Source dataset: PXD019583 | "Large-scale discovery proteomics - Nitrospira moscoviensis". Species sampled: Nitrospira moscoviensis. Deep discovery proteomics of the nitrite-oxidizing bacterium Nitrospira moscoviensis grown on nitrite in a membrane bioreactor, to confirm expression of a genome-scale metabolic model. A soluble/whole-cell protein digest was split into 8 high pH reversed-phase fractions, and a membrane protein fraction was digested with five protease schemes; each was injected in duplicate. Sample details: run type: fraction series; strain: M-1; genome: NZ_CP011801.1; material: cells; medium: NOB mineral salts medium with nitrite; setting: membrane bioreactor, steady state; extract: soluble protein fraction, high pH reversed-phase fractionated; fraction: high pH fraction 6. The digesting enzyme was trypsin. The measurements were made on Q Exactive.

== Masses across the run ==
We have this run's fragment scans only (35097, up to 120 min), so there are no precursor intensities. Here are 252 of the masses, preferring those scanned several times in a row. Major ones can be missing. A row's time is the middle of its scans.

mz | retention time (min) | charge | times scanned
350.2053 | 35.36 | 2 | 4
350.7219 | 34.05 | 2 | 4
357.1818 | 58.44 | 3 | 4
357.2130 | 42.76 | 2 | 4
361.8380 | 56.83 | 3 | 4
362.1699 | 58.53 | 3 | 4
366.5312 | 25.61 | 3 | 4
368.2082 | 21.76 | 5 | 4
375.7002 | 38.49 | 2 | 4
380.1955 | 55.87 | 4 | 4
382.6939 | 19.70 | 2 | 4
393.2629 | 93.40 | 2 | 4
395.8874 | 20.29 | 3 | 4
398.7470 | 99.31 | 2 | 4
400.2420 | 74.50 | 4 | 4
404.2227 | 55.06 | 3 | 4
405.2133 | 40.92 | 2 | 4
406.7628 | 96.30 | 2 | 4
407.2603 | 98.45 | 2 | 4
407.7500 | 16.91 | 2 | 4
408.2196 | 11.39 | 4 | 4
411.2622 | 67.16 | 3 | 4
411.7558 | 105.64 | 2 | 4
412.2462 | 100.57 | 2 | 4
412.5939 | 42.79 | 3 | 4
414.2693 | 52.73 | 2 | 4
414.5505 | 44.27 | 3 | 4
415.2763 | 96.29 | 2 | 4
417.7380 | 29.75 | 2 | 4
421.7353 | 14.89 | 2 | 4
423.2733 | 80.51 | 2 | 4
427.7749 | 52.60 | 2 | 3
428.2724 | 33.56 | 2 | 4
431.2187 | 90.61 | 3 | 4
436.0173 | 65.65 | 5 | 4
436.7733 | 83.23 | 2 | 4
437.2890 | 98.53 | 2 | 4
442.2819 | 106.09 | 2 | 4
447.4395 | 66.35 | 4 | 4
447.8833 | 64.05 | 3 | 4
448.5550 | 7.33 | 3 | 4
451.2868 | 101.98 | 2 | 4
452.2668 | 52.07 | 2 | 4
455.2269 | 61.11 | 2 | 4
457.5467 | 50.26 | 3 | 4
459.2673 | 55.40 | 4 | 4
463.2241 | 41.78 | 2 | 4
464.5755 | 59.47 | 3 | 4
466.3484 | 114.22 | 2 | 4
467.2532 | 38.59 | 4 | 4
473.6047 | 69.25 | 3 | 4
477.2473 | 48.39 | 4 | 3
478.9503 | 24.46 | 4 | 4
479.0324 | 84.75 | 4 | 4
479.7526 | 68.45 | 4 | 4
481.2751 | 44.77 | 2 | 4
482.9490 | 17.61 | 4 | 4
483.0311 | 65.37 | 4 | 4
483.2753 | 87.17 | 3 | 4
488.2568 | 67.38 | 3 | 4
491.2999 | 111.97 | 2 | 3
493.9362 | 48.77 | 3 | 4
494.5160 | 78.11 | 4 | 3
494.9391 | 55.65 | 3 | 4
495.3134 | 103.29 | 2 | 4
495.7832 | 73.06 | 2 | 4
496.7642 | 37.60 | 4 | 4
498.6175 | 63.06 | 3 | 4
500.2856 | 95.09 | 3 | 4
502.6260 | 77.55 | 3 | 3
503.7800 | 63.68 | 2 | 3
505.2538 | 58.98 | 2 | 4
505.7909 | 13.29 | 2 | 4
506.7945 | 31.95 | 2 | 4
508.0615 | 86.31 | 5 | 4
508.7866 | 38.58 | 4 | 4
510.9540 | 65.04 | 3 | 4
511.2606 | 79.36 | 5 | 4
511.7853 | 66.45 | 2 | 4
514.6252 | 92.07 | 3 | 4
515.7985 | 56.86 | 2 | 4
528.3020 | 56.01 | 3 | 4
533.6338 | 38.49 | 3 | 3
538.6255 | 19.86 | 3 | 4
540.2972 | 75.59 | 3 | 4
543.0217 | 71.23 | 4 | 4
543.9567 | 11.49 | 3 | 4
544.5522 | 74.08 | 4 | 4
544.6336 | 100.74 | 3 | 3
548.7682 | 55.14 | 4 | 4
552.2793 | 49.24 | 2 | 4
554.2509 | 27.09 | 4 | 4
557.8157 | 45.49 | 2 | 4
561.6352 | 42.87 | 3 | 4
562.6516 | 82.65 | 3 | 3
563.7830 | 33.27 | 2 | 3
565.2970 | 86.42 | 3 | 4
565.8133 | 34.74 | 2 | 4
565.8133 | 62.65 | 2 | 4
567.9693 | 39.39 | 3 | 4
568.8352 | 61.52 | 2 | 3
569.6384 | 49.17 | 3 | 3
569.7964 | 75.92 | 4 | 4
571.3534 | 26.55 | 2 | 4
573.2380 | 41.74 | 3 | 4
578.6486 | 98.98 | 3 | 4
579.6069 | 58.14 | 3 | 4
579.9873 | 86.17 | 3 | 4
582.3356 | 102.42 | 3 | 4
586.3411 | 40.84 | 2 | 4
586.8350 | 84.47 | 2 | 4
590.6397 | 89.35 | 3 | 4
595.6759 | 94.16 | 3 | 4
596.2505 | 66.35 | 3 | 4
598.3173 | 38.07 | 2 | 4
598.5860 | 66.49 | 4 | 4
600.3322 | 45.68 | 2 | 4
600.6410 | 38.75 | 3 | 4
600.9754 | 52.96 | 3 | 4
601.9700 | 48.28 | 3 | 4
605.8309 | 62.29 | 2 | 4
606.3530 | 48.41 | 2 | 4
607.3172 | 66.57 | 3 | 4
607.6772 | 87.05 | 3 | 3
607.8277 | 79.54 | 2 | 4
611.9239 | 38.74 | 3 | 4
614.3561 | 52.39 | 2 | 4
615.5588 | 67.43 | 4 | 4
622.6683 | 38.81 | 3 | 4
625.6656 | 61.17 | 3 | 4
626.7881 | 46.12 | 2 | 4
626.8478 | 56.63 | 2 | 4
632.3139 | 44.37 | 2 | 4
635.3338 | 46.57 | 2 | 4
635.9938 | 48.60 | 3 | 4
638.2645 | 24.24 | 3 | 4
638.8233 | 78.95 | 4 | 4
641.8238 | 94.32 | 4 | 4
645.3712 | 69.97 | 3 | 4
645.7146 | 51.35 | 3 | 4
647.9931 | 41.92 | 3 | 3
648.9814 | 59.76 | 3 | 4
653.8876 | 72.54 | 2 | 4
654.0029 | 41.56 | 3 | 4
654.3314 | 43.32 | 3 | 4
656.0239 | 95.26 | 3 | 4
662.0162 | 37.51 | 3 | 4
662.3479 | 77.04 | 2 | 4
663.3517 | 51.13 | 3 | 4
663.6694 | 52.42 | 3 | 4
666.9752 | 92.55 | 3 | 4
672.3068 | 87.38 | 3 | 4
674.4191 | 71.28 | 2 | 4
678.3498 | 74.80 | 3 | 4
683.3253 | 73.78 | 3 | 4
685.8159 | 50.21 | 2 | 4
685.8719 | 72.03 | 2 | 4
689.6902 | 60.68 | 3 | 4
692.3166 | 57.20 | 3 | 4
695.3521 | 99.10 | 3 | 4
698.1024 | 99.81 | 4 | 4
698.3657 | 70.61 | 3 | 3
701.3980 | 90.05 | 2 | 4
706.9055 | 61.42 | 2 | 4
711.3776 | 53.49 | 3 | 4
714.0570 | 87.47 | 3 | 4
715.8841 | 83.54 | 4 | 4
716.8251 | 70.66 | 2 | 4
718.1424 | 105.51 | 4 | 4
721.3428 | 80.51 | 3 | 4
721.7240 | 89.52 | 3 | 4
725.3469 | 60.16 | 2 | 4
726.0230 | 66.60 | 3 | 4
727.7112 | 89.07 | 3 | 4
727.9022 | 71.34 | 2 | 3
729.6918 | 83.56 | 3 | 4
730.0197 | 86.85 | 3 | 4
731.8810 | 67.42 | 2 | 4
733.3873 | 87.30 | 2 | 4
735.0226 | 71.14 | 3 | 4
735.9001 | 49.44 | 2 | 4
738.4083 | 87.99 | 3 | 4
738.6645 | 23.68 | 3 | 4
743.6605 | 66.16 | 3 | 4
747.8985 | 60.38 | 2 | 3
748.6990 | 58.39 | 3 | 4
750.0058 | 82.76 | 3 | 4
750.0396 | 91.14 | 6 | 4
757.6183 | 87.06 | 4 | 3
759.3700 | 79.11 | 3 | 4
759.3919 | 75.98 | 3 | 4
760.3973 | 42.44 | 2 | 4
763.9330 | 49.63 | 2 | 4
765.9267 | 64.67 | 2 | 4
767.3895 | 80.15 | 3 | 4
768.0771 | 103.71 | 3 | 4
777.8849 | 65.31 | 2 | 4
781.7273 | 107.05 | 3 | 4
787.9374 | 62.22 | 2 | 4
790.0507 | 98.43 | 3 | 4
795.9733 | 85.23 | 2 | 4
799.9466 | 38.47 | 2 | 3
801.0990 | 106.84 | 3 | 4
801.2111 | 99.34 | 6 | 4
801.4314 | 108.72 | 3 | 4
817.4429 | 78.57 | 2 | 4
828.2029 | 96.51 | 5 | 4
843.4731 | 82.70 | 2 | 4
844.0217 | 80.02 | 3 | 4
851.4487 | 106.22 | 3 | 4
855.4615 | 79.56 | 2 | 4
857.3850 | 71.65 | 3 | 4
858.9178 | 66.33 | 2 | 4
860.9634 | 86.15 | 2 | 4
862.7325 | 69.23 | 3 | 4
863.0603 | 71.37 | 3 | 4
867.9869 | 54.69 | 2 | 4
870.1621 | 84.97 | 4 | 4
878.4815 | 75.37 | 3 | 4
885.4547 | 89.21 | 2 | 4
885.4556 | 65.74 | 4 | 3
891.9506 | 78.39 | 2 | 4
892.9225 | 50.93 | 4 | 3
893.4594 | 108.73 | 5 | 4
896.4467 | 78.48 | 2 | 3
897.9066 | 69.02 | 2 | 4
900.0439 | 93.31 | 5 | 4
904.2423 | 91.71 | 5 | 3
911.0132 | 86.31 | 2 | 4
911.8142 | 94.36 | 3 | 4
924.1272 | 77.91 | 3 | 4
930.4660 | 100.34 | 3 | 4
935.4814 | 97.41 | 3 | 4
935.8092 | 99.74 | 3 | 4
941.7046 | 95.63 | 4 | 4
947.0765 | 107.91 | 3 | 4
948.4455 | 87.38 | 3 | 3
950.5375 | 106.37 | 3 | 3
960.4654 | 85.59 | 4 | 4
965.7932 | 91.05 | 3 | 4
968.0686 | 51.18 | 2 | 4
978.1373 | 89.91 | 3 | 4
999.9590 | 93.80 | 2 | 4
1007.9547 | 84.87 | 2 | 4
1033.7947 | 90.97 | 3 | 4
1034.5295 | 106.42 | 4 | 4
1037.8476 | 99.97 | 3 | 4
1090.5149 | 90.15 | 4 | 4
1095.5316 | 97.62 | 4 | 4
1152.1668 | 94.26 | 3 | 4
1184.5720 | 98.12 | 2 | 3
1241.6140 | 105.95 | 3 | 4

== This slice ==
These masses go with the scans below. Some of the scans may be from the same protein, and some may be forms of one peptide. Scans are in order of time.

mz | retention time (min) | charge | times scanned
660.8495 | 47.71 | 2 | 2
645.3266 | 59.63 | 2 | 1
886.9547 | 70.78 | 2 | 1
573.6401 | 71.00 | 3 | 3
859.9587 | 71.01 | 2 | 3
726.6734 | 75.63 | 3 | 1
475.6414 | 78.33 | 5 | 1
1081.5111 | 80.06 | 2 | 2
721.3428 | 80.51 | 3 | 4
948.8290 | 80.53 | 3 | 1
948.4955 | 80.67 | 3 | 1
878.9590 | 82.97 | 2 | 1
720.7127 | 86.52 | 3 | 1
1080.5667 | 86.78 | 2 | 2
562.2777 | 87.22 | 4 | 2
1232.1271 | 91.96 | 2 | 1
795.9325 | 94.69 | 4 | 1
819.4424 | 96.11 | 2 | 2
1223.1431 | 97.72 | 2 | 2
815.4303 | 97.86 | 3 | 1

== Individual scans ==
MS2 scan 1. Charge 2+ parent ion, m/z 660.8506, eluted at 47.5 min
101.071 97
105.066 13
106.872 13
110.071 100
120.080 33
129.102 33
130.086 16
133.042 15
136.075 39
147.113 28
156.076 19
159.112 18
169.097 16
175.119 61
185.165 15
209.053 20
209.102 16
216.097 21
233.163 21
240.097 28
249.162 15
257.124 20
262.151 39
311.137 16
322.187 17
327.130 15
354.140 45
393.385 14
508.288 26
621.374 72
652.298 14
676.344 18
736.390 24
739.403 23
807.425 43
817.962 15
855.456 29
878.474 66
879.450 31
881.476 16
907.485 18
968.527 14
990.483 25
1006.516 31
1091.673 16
Assignments: 175.12: y1, 262.15: y2, 508.29: y4, 621.37: y5, 736.39: y6, 807.43: y7, 878.47: y8, 1006.52: y9, 169.10: b2-H2O, 159.11: a2, 101.07: immonium Q, 120.08: immonium F
Putative peptide: VSQQAADLFVSR
Certainty: 0.90

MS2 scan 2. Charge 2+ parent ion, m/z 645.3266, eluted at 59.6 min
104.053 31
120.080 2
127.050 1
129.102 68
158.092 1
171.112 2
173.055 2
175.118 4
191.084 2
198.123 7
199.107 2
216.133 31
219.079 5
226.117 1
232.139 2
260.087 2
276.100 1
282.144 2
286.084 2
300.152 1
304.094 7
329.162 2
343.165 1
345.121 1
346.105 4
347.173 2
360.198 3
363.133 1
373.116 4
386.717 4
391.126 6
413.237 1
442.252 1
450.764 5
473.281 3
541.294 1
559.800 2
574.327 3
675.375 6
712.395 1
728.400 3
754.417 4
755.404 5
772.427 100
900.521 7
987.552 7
Assignments: -
Putative peptide: no peptide assigned

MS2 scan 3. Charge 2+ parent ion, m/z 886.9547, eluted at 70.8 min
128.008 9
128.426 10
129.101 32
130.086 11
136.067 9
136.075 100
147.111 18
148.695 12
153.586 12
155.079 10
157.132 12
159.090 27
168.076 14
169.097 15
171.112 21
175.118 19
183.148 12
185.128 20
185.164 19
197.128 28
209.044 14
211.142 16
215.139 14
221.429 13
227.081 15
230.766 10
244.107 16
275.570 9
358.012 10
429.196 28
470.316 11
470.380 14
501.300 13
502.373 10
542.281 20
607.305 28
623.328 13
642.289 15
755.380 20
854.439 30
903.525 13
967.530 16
Assignments: 147.11: y1, 642.29: y5, 755.38: y6, 854.44: y7, 967.53: y8, 215.14: b2, 129.10: y1-H2O, 130.09: y1-NH3, 903.53: y8-CH4SO, 197.13: b2-H2O, 429.20: int(PTTE), 542.28: int(PTTEI), 136.08: immonium Y
Putative peptide: LTYPTTEIVLYNM(ox)AK
Certainty: 0.90

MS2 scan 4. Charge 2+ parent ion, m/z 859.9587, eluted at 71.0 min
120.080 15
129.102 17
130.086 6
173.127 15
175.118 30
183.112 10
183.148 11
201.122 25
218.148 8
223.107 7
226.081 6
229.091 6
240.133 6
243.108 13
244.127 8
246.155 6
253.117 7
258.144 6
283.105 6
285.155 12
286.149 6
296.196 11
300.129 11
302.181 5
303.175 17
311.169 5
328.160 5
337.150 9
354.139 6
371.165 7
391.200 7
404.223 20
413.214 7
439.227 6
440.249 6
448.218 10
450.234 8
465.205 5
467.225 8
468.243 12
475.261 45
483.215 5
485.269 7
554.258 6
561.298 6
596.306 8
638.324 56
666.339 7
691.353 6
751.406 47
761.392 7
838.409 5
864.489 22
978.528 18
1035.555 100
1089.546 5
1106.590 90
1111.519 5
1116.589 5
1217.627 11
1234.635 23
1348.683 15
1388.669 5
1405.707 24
Assignments: 175.12: y1, 246.16: y2, 303.18: y3, 404.22: y4, 475.26: y5, 638.32: y6, 751.41: y7, 864.49: y8, 978.53: y9, 1035.56: y10, 1106.59: y11, 1234.64: y12, 1348.68: y13, 1405.71: y14, 201.12: b2, 485.27: b5, 286.15: y3-NH3, 1217.63: y12-NH3, 666.34: y13-NH3++, 1388.67: y14-NH3, 183.11: b2-H2O, 296.20: b3-H2O, 468.24: b5-NH3, 596.31: b6-NH3, 838.41: b9-NH3, 173.13: a2, 240.13: int(SLG-H2O), 243.11: int(NQ), 258.14: int(SLG), 285.16: int(LGN), 300.13: int(GNQ), 371.17: int(GNQA), 413.21: int(LGNQ)
Putative peptide: LSLGNQAGNLLYATGAR
Certainty: 0.99

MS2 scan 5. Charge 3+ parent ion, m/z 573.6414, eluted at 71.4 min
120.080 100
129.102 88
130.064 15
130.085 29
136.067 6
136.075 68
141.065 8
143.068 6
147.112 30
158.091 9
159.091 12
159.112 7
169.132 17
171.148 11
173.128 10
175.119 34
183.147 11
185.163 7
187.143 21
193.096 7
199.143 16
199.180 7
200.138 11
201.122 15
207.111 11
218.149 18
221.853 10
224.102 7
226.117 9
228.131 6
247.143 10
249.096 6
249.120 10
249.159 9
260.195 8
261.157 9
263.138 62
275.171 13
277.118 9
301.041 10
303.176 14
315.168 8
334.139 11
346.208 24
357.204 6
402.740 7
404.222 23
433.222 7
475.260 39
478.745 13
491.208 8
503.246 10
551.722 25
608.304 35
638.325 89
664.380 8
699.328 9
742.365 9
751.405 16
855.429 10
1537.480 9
The same neutral mass as scan 4, in a different charge state and at about the same time. Recurring here: that scan's b2, y1, y3, y4, y5, y6 and y7.
Assignments: 175.12: y1, 303.18: y3, 404.22: y4, 475.26: y5, 638.33: y6, 751.41: y7, 201.12: b2, 855.43: b9, 158.09: y1-NH3, 173.13: a2, 136.08: immonium Y
Putative peptide: LSLGNQAGNLLYATGAR
Certainty: 0.99

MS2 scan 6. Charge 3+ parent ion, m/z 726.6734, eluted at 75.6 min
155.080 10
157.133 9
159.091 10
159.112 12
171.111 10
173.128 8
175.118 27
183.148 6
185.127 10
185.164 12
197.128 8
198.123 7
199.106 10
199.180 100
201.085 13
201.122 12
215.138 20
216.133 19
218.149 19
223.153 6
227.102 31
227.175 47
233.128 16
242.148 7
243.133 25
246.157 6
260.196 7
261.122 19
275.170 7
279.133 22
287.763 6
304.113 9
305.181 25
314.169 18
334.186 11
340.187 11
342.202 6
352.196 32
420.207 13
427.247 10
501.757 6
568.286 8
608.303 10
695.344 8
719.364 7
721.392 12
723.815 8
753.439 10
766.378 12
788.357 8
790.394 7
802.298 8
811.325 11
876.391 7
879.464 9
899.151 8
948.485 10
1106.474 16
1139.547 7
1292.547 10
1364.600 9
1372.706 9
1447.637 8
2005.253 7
Assignments: 218.15: y2, 305.18: y3, 420.21: y4, 1106.47: y9, 1292.55: y10, 876.39: y14++, 227.18: b2, 201.12: y2-NH3, 811.33: y13-NH3++, 199.18: a2, 314.17: int(LEA), 159.09: immonium W
Putative peptide: ILEAIQM(ox)AWHEEYQDSKA
Certainty: 0.90

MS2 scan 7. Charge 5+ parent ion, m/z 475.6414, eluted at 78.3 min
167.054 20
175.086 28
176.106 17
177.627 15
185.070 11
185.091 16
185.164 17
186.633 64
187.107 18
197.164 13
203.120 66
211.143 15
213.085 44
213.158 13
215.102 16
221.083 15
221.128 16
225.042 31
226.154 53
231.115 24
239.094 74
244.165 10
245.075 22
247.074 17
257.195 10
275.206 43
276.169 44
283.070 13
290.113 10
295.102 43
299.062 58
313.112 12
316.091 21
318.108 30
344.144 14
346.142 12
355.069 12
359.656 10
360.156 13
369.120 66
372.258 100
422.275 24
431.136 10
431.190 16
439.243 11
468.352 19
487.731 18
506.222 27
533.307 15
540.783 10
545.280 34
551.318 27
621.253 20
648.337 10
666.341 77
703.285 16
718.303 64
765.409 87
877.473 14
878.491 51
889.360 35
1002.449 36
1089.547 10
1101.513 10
Assignments: 275.21: y2, 372.26: y3, 186.63: y3++, 877.47: y7, 439.24: y7++, 1089.55: y9, 545.28: y9++, 703.29: b6, 889.36: b7, 1002.45: b8, 1101.51: b9, 257.20: y2-H2O, 231.12: b2-H2O, 346.14: b3-H2O, 221.13: a2, 360.16: int(PDF), 506.22: int(DFKD), 718.30: int(PDFKDD)
Putative peptide: FTDMHAWIVALPDFKDDPKK
Certainty: 0.90
Probably co-isolated: VM(ox)DWLVDEFKK [z=3] - 422.28: y3, 551.32: y4, 666.34: y5, 765.41: y6, 878.49: y7

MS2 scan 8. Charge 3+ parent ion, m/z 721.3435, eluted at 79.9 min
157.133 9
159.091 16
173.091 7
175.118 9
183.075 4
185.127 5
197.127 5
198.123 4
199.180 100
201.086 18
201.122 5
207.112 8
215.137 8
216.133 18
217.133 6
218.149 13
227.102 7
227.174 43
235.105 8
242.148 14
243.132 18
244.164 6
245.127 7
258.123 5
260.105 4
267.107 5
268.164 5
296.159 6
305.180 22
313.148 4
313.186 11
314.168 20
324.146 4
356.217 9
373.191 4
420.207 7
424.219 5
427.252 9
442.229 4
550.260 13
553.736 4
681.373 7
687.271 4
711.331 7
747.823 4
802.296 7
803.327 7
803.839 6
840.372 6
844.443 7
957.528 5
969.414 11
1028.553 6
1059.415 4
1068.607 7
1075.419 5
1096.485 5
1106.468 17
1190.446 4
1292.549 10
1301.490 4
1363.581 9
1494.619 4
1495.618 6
Compared with scan 6, the neutral mass is about 15.99 Da lighter. Recurring here: that scan's b2, y2, y3, y4, y9 and y10.
Assignments: 218.15: y2, 305.18: y3, 420.21: y4, 711.33: y6, 840.37: y7, 969.41: y8, 1106.47: y9, 553.74: y9++, 1292.55: y10, 1363.58: y11, 1494.62: y12, 747.82: y12++, 227.17: b2, 356.22: b3, 427.25: b4, 201.12: y2-NH3, 803.33: y13-NH3++, 199.18: a2, 157.13: int(AI-CO), 173.09: int(EA-CO), 183.08: int(EA-H2O), 185.13: int(AI), 198.12: int(SK-H2O), 201.09: int(EA), 215.14: int(LE-CO), 216.13: int(SK), 242.15: int(IQ), 243.13: int(LE), 258.12: int(AW), 260.11: int(QM), 267.11: int(HE), 296.16: int(LEA-H2O), 313.19: int(AIQ), 314.17: int(LEA), 324.15: int(WH), 373.19: int(IQM), 442.23: int(EAIQ), 159.09: immonium W, 1495.62: y12 iso1
Putative peptide: ILEAIQMAWHEEYQDSKA
Certainty: 0.99

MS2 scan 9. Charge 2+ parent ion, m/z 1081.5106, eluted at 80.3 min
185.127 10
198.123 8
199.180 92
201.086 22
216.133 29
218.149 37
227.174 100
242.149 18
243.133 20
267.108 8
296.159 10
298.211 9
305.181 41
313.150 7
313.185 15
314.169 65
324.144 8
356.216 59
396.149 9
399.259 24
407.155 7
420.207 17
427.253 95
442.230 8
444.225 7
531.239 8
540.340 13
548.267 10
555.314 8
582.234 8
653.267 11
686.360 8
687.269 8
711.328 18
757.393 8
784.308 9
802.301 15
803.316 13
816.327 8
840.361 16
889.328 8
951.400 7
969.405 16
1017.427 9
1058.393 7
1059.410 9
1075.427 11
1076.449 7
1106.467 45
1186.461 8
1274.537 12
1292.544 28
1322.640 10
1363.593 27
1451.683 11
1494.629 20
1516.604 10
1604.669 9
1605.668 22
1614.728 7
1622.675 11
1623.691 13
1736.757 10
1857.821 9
The same neutral mass as scan 8, at another charge and at about the same time. The peaks in common include that scan's y4, y6, y7, y8, y9, y10, y11 and y12.
Assignments: 218.15: y2, 305.18: y3, 420.21: y4, 548.27: y5, 711.33: y6, 840.36: y7, 969.41: y8, 1106.47: y9, 1292.54: y10, 1363.59: y11, 1494.63: y12, 1622.68: y13, 227.17: b2, 356.22: b3, 427.25: b4, 540.34: b5, 1322.64: b11, 1451.68: b12, 1614.73: b13, 1857.82: b15, 531.24: y5-NH3, 951.40: y8-H2O, 1274.54: y10-H2O, 1604.67: y13-H2O, 1605.67: y13-NH3, 803.32: y13-NH3++, 199.18: a2, 399.26: a4, 185.13: int(AI), 198.12: int(SK-H2O), 201.09: int(EA), 216.13: int(SK), 242.15: int(IQ), 243.13: int(LE), 267.11: int(HE), 296.16: int(LEA-H2O), 313.19: int(AIQ), 314.17: int(LEA), 324.14: int(WH), 396.15: int(HEE), 407.16: int(YQD), 442.23: int(EAIQ), 444.23: int(AIQM), 1623.69: y13 iso1
Putative peptide: ILEAIQMAWHEEYQDSKA
Certainty: 0.99

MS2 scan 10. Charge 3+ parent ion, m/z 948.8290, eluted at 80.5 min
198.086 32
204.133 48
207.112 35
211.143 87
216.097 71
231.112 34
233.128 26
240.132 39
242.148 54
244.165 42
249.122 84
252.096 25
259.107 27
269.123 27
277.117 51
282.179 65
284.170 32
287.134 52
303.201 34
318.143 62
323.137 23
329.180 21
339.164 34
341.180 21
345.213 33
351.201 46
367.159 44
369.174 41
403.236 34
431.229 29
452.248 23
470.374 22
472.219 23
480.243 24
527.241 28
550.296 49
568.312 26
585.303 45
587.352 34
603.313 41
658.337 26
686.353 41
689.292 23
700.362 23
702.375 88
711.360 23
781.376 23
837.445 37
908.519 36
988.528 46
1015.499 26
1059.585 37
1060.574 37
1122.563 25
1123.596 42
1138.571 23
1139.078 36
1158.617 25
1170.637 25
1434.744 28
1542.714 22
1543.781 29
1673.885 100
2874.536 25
Assignments: 204.13: y2, 303.20: y3, 587.35: y6, 702.38: y7, 988.53: y10, 1059.59: y11, 1434.74: y14, 1673.89: y17, 837.45: y17++, 216.10: b2, 287.13: b3, 568.31: b6, 1170.64: b12, 198.09: b2-H2O, 269.12: b3-H2O, 367.16: b4-NH3, 480.24: b5-NH3, 550.30: b6-H2O, 240.13: int(APA), 282.18: int(APL), 318.14: int(PYG), 329.18: int(VATG), 341.18: int(TAPA), 369.17: int(PAAE), 431.23: int(PYGL), 603.31: int(PYGLTA)
Putative peptide: QSAPLAPYGLTAPAAEFVATGKN(deam)GQVVGK at M+1
Certainty: 0.90

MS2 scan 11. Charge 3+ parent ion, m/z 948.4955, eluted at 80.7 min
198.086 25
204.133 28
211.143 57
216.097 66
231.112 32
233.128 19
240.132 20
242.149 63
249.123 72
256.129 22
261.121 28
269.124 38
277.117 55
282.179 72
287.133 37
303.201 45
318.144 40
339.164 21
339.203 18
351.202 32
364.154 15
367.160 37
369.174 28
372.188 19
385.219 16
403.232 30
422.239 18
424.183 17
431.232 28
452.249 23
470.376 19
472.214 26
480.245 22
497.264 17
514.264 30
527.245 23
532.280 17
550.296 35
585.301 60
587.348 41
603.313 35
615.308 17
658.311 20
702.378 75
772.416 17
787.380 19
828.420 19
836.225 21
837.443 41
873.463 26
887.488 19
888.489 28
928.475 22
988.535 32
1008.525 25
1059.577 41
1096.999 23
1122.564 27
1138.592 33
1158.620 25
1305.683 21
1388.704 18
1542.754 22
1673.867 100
Assignments: 204.13: y2, 303.20: y3, 587.35: y6, 702.38: y7, 887.49: y9, 988.54: y10, 1059.58: y11, 1673.87: y17, 837.44: y17++, 1008.53: y21++, 1138.59: y23++, 216.10: b2, 287.13: b3, 497.26: b5, 828.42: b8, 1305.68: y27-H2O++, 198.09: b2-H2O, 269.12: b3-H2O, 367.16: b4-NH3, 480.25: b5-NH3, 550.30: b6-H2O, 240.13: int(APA), 256.13: int(SAP), 282.18: int(APL), 318.14: int(PYG), 369.17: int(PAAE), 603.31: int(PYGLTA), 615.31: int(PAAEFV)
Putative peptide: QSAPLAPYGLTAPAAEFVATGKN(deam)GQVVGK
Certainty: 0.90

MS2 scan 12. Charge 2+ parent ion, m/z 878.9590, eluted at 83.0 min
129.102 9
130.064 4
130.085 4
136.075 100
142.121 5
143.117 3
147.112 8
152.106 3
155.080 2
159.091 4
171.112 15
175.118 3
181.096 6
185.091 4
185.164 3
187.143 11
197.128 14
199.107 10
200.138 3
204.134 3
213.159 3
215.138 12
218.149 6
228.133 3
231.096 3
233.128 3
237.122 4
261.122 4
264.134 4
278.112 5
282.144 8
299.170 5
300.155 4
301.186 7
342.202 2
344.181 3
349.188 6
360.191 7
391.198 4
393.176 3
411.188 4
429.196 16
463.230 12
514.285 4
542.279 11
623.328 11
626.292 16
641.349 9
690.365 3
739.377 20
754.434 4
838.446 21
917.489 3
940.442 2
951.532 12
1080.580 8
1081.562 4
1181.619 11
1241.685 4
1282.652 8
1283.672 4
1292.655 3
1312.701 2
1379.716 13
Relative to scan 3, the neutral mass is about 15.99 Da lighter. Recurring here: that scan's b2 and y1. Shifted by that mass: that scan's y5 to 626.29, y6 to 739.38, y7 to 838.45, y8 to 951.53.
Assignments: 147.11: y1, 218.15: y2, 349.19: y3, 463.23: y4, 626.29: y5, 739.38: y6, 838.45: y7, 951.53: y8, 1080.58: y9, 1181.62: y10, 1282.65: y11, 1379.72: y12, 690.37: y12++, 215.14: b2, 129.10: y1-H2O, 130.09: y1-NH3, 200.14: y2-H2O, 197.13: b2-H2O, 360.19: b3-H2O, 187.14: a2, 171.11: int(PT-CO), 181.10: int(PT-H2O), 185.16: int(IV-CO), 199.11: int(PT), 213.16: int(IV), 231.10: int(TE), 233.13: int(YP-CO), 261.12: int(YP), 278.11: int(YN), 282.14: int(PTT-H2O), 300.16: int(PTT), 342.20: int(EIV), 344.18: int(TEI), 391.20: int(LYN), 429.20: int(PTTE), 542.28: int(PTTEI), 641.35: int(PTTEIV), 136.08: immonium Y
Putative peptide: LTYPTTEIVLYNMAK
Certainty: 0.99

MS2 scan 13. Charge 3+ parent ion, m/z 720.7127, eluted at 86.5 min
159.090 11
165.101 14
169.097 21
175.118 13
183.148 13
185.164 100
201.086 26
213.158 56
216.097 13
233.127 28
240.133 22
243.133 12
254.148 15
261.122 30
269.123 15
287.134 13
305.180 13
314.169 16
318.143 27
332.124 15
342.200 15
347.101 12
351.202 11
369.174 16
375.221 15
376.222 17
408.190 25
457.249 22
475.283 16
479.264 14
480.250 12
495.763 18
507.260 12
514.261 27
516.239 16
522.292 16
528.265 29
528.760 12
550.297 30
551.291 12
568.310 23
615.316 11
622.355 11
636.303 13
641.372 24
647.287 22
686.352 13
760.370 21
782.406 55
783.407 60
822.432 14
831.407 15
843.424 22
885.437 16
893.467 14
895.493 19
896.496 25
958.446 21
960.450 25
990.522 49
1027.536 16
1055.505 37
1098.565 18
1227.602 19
Relative to scan 11, this peptide measures about 683.35 Da lighter. Recurring here: scan 11's b2 and b3. Moved by the same mass, divided by the ion's charge: that scan's y10 to 305.18 (y3 here), y11 to 376.22 (y4 here), y17 to 990.52 (y10 here), y17++ to 495.76 (y10++ here).
Assignments: 305.18: y3, 376.22: y4, 475.28: y5, 622.36: y6, 822.43: y8, 893.47: y9, 990.52: y10, 495.76: y10++, 216.10: b2, 287.13: b3, 568.31: b6, 885.44: b9, 269.12: b3-H2O, 479.26: b5-H2O, 480.25: b5-NH3, 550.30: b6-H2O, 240.13: int(APA), 318.14: int(PYG), 369.17: int(PAAE), 516.24: int(PAAEF)
Putative peptide: QSAPLAPYGLTAPAAEFVATGK
Certainty: 0.99
Probably co-isolated: VLEAMLPYFVEK [z=2] - 213.16: b2, 342.20: b3, 375.22: y3, 522.29: y4, 782.41: y6, 895.49: y7

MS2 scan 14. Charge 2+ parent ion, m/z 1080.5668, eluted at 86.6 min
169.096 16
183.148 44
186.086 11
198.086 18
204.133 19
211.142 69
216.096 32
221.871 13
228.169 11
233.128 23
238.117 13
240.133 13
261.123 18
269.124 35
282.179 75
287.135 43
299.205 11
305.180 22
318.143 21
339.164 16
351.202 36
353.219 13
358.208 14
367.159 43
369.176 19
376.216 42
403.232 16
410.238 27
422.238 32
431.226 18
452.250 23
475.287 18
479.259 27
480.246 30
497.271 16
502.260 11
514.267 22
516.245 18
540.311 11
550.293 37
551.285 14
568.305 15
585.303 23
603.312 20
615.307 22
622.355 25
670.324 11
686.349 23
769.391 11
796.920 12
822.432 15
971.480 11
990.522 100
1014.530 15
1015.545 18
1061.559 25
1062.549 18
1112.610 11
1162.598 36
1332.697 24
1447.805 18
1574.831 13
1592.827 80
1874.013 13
The same neutral mass as scan 13, at another charge and at about the same time. Shared peaks include that scan's b3, b6, y3, y4, y5, y6, y8 and y10.
Assignments: 204.13: y2, 305.18: y3, 376.22: y4, 475.29: y5, 622.36: y6, 822.43: y8, 990.52: y10, 1061.56: y11, 1162.60: y12, 1332.70: y14, 1592.83: y16, 796.92: y16++, 1874.01: y19, 216.10: b2, 287.14: b3, 497.27: b5, 568.31: b6, 358.21: y4-H2O, 1574.83: y16-H2O, 198.09: b2-H2O, 269.12: b3-H2O, 367.16: b4-NH3, 479.26: b5-H2O, 480.25: b5-NH3, 550.29: b6-H2O, 551.29: b6-NH3, 540.31: a6, 169.10: int(AP), 183.15: int(PL-CO), 211.14: int(PL), 233.13: int(PY-CO), 240.13: int(APA), 261.12: int(PY), 282.18: int(APL), 318.14: int(PYG), 353.22: int(APLA), 369.18: int(PAAE), 431.23: int(PYGL), 516.25: int(PAAEF), 603.31: int(PYGLTA), 615.31: int(PAAEFV)
Putative peptide: QSAPLAPYGLTAPAAEFVATGK
Certainty: 0.99

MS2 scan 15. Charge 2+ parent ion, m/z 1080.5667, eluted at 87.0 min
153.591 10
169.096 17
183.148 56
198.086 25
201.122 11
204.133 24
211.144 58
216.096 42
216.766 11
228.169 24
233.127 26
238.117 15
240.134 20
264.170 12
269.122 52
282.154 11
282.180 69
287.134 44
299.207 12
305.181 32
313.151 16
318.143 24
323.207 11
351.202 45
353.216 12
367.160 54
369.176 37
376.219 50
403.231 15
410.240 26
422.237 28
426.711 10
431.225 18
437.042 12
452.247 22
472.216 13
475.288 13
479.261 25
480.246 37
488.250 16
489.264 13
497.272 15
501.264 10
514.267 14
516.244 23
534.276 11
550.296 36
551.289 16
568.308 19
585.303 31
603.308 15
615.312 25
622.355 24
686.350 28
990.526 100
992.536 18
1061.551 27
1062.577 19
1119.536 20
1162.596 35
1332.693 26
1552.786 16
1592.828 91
Same precursor as scan 14 and at about the same time. Shared peaks include that scan's y4, y5, y6, y10, y11, y12, y14 and y16.
Assignments: 204.13: y2, 305.18: y3, 376.22: y4, 475.29: y5, 622.36: y6, 990.53: y10, 1061.55: y11, 1162.60: y12, 1332.69: y14, 1592.83: y16, 216.10: b2, 287.13: b3, 497.27: b5, 568.31: b6, 198.09: b2-H2O, 269.12: b3-H2O, 367.16: b4-NH3, 479.26: b5-H2O, 480.25: b5-NH3, 550.30: b6-H2O, 551.29: b6-NH3, 169.10: int(AP), 183.15: int(PL-CO), 211.14: int(PL), 240.13: int(APA), 282.18: int(APL), 318.14: int(PYG), 353.22: int(APLA), 369.18: int(PAAE), 431.23: int(PYGL), 516.24: int(PAAEF), 603.31: int(PYGLTA), 615.31: int(PAAEFV)
Putative peptide: QSAPLAPYGLTAPAAEFVATGK
Certainty: 0.99

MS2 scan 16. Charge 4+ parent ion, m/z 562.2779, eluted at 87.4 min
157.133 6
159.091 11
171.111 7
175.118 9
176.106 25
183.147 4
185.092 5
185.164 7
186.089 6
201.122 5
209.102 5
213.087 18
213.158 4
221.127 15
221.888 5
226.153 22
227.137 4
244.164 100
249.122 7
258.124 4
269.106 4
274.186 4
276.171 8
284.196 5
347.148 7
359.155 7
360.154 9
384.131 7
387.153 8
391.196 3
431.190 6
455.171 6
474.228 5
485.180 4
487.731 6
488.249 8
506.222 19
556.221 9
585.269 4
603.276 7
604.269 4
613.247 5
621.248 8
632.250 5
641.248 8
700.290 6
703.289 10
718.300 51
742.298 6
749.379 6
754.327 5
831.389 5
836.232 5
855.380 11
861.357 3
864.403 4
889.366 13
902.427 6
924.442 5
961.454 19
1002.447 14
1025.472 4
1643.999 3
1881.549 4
Relative to scan 7, the neutral mass is about 128.09 Da lighter. Shared peaks include that scan's b6, b7 and b8. Moved by the same mass: that scan's y3 to 244.16 (y2 here), y7 to 749.38 (y6 here), y9 to 961.45 (y8 here).
Assignments: 244.16: y2, 474.23: y4, 749.38: y6, 864.40: y7, 961.45: y8, 249.12: b2, 632.25: b5, 703.29: b6, 889.37: b7, 1002.45: b8, 226.15: y2-H2O, 227.14: y2-NH3, 221.13: a2, 284.20: int(IVA), 359.16: int(KDD), 360.15: int(PDF), 384.13: int(DMH), 391.20: int(DFK), 455.17: int(DMHA), 485.18: int(TDMH), 488.25: int(PDFK), 506.22: int(DFKD), 603.28: int(PDFKD), 718.30: int(PDFKDD), 159.09: immonium W
Putative peptide: FTDMHAWIVALPDFKDDPK
Certainty: 0.99

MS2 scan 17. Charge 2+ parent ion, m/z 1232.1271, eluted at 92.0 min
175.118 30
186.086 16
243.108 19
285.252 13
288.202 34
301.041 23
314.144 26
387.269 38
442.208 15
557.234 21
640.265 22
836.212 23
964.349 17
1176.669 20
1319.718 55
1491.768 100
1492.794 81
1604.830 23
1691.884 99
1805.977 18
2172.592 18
Assignments: 175.12: y1, 288.20: y2, 387.27: y3, 1319.72: y12, 1491.77: y14, 1691.88: y16, 186.09: b3, 314.14: b4, 557.23: b6, 640.27: b7-H2O, 243.11: int(GGQ)
Putative peptide: AGGQQDTISIGDSGPLSNTLYVLR at M+1
Certainty: 0.90

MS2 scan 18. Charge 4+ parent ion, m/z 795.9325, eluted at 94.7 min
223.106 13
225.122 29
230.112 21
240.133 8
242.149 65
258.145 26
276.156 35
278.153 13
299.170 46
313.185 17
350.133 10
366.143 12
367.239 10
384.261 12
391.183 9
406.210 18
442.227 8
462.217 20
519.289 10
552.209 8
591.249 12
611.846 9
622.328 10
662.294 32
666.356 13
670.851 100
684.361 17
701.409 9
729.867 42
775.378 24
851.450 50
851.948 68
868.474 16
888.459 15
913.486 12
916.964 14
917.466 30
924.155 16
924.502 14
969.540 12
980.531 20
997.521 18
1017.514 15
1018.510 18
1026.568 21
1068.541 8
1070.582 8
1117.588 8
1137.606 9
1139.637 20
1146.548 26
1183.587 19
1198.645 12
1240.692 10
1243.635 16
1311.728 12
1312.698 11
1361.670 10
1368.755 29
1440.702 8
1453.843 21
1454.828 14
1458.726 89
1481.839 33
Assignments: 276.16: y2, 391.18: y3, 462.22: y4, 662.29: y6, 775.38: y7, 888.46: y8, 1017.51: y9, 1146.55: y10, 1361.67: y12, 1458.73: y13, 729.87: y13++, 980.53: y26+++, 242.15: b2, 299.17: b3, 1481.84: b13, 258.15: y2-H2O, 1440.70: y13-H2O, 225.12: b2-NH3, 1137.61: b10-NH3, 1453.84: a13, 230.11: int(TQ), 313.19: int(PSK), 442.23: int(PSKE), 1018.51: y9 iso1
Putative peptide: LQGIFQVRPDILTQIPSKEELLAEADEK
Certainty: 0.99

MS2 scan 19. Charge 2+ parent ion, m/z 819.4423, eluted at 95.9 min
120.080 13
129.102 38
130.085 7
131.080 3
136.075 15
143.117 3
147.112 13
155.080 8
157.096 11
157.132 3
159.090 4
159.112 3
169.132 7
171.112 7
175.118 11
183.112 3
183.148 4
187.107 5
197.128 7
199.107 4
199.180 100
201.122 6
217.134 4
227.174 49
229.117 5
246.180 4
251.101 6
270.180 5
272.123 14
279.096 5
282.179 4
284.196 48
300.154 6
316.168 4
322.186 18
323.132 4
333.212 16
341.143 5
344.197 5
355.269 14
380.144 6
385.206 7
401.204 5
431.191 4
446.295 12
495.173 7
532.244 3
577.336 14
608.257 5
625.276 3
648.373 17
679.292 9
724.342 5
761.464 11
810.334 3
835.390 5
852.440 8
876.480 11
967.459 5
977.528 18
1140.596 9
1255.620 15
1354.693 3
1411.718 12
Assignments: 147.11: y1, 246.18: y2, 333.21: y3, 446.30: y4, 577.34: y5, 648.37: y6, 761.46: y7, 876.48: y8, 977.53: y9, 1140.60: y10, 1255.62: y11, 1354.69: y12, 1411.72: y13, 227.17: b2, 284.20: b3, 129.10: y1-H2O, 130.09: y1-NH3, 199.18: a2, 143.12: int(LG-CO), 157.10: int(GV), 159.11: int(SV-CO), 171.11: int(LG), 183.11: int(LS-H2O), 187.11: int(SV), 201.12: int(LS), 229.12: int(DI), 251.10: int(DY-CO), 270.18: int(LGV), 272.12: int(GVD), 279.10: int(DY), 300.15: int(DIA), 316.17: int(IAM), 380.14: int(DYT), 385.21: int(LGVD), 401.20: int(TDIA), 431.19: int(DIAM), 495.17: int(DYTD), 136.08: immonium Y
Putative peptide: LLGVDYTDIAMLSVK
Certainty: 0.99
Probably co-isolated: QAGTSNPVFMLDEVDKVGMDFR [z=3] - 175.12: y1, 322.19: y2, 625.28: y5, 724.34: y6, 852.44: y7, 967.46: y8

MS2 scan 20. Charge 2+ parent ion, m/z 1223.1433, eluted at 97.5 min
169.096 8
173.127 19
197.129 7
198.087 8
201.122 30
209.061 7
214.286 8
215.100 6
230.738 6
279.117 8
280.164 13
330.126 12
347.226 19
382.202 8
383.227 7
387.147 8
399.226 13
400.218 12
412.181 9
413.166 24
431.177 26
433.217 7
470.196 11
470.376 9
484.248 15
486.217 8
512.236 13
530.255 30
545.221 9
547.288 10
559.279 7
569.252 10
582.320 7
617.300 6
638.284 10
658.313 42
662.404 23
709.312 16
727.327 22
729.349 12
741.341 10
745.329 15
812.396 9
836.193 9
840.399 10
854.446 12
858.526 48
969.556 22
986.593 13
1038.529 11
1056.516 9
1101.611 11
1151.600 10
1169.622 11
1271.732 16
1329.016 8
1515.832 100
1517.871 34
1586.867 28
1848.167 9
Assignments: 347.23: y3, 662.40: y6, 858.53: y8, 986.59: y9, 1101.61: y10, 1271.73: y12, 1515.83: y14, 1586.87: y15, 201.12: b2, 431.18: b4, 745.33: b8, 969.56: y9-NH3, 413.17: b4-H2O, 512.24: b5-H2O, 569.25: b6-H2O, 727.33: b8-H2O, 840.40: b9-H2O, 173.13: a2, 169.10: int(AP), 197.13: int(PV), 215.10: int(VD), 330.13: int(VDD), 387.15: int(DDVG), 530.26: int(PFGLD), 658.31: int(PFGLDQ)
Putative peptide: TVDDVGSALAPFGLDQPVTTITVK at M+1
Certainty: 0.99

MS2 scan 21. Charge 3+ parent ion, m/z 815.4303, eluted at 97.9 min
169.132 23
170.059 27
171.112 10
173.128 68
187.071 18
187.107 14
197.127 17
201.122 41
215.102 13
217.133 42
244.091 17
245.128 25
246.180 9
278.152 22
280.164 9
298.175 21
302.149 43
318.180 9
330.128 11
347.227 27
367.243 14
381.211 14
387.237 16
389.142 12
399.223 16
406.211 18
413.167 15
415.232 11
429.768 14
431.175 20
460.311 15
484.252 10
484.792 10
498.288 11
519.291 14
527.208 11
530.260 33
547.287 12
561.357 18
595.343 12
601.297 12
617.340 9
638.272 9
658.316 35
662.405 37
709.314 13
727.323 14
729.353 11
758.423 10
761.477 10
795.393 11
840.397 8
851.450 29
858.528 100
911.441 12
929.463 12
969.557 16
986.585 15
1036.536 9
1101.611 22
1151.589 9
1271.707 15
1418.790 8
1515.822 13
Assignments: 246.18: y2, 347.23: y3, 460.31: y4, 561.36: y5, 662.41: y6, 761.48: y7, 858.53: y8, 429.77: y8++, 986.59: y9, 1101.61: y10, 1271.71: y12, 1418.79: y13, 1515.82: y14, 758.42: y14++, 201.12: b2, 431.18: b4, 929.46: b10, 969.56: y9-NH3, 484.79: y9-H2O++, 413.17: b4-H2O, 727.32: b8-H2O, 911.44: b10-H2O, 173.13: a2, 169.13: int(PV-CO), 171.11: int(GL), 187.11: int(VD-CO), 197.13: int(PV), 215.10: int(VD), 217.13: int(PF-CO), 244.09: int(DQ), 245.13: int(PF), 280.16: int(PVT-H2O), 298.18: int(PVT), 302.15: int(PFG), 318.18: int(FGL), 330.13: int(VDD), 399.22: int(PVTT), 415.23: int(PFGL), 530.26: int(PFGLD), 658.32: int(PFGLDQ)
Putative peptide: TVDDVGSALAPFGLDQPVTTITVK
Certainty: 0.99

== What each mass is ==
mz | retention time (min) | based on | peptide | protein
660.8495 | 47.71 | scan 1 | VSQQAADLFVSR | DUF4340 domain-containing protein (A0A0K2G9H5)
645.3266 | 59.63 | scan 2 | unknown | -
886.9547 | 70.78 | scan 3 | LTYPTTEIVLYNM(ox)AK | DUF4340 domain-containing protein (A0A0K2G9H5)
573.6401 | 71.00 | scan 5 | LSLGNQAGNLLYATGAR | DUF4340 domain-containing protein (A0A0K2G9H5)
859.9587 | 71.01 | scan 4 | LSLGNQAGNLLYATGAR | DUF4340 domain-containing protein (A0A0K2G9H5)
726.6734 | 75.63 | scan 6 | ILEAIQM(ox)AWHEEYQDSKA | iscX
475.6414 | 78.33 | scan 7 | FTDMHAWIVALPDFKDDPKK | iscX
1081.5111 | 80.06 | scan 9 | ILEAIQMAWHEEYQDSKA | iscX
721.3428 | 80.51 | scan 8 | ILEAIQMAWHEEYQDSKA | iscX
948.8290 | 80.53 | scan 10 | QSAPLAPYGLTAPAAEFVATGKN(deam)GQVVGK at M+1 | DUF4340 domain-containing protein (A0A0K2G9H5)
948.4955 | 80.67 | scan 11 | QSAPLAPYGLTAPAAEFVATGKN(deam)GQVVGK | DUF4340 domain-containing protein (A0A0K2G9H5)
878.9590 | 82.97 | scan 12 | LTYPTTEIVLYNMAK | DUF4340 domain-containing protein (A0A0K2G9H5)
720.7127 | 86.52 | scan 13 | QSAPLAPYGLTAPAAEFVATGK | DUF4340 domain-containing protein (A0A0K2G9H5)
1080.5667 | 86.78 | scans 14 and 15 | QSAPLAPYGLTAPAAEFVATGK | DUF4340 domain-containing protein (A0A0K2G9H5)
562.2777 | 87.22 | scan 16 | FTDMHAWIVALPDFKDDPK | iscX
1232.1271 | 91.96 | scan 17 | AGGQQDTISIGDSGPLSNTLYVLR at M+1 | DUF4340 domain-containing protein (A0A0K2G9H5)
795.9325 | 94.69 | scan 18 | LQGIFQVRPDILTQIPSKEELLAEADEK | DUF4340 domain-containing protein (A0A0K2G9H5)
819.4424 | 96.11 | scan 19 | LLGVDYTDIAMLSVK | DUF4340 domain-containing protein (A0A0K2G9H5)
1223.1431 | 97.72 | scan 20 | TVDDVGSALAPFGLDQPVTTITVK at M+1 | DUF4340 domain-containing protein (A0A0K2G9H5)
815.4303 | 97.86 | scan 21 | TVDDVGSALAPFGLDQPVTTITVK | DUF4340 domain-containing protein (A0A0K2G9H5)

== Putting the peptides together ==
- Scans 1, 3, 4, 5, 10, 11, 12, 13, 14, 15, 17, 18, 19, 20 and 21: 9 peptides of DUF4340 domain-containing protein (NITMOv2_1172, A0A0K2G9H5). These scans cover residues 101-148, 190-204, 318-332, 357-368 and 381-454 of its 457 residues.
- Scans 6, 7, 8, 9 and 16: 3 peptides of Iron-sulfur cluster assembly protein IscX (iscX, A0A0K2GIC7). These scans cover residues 29-48 and 53-70 of its 70 residues.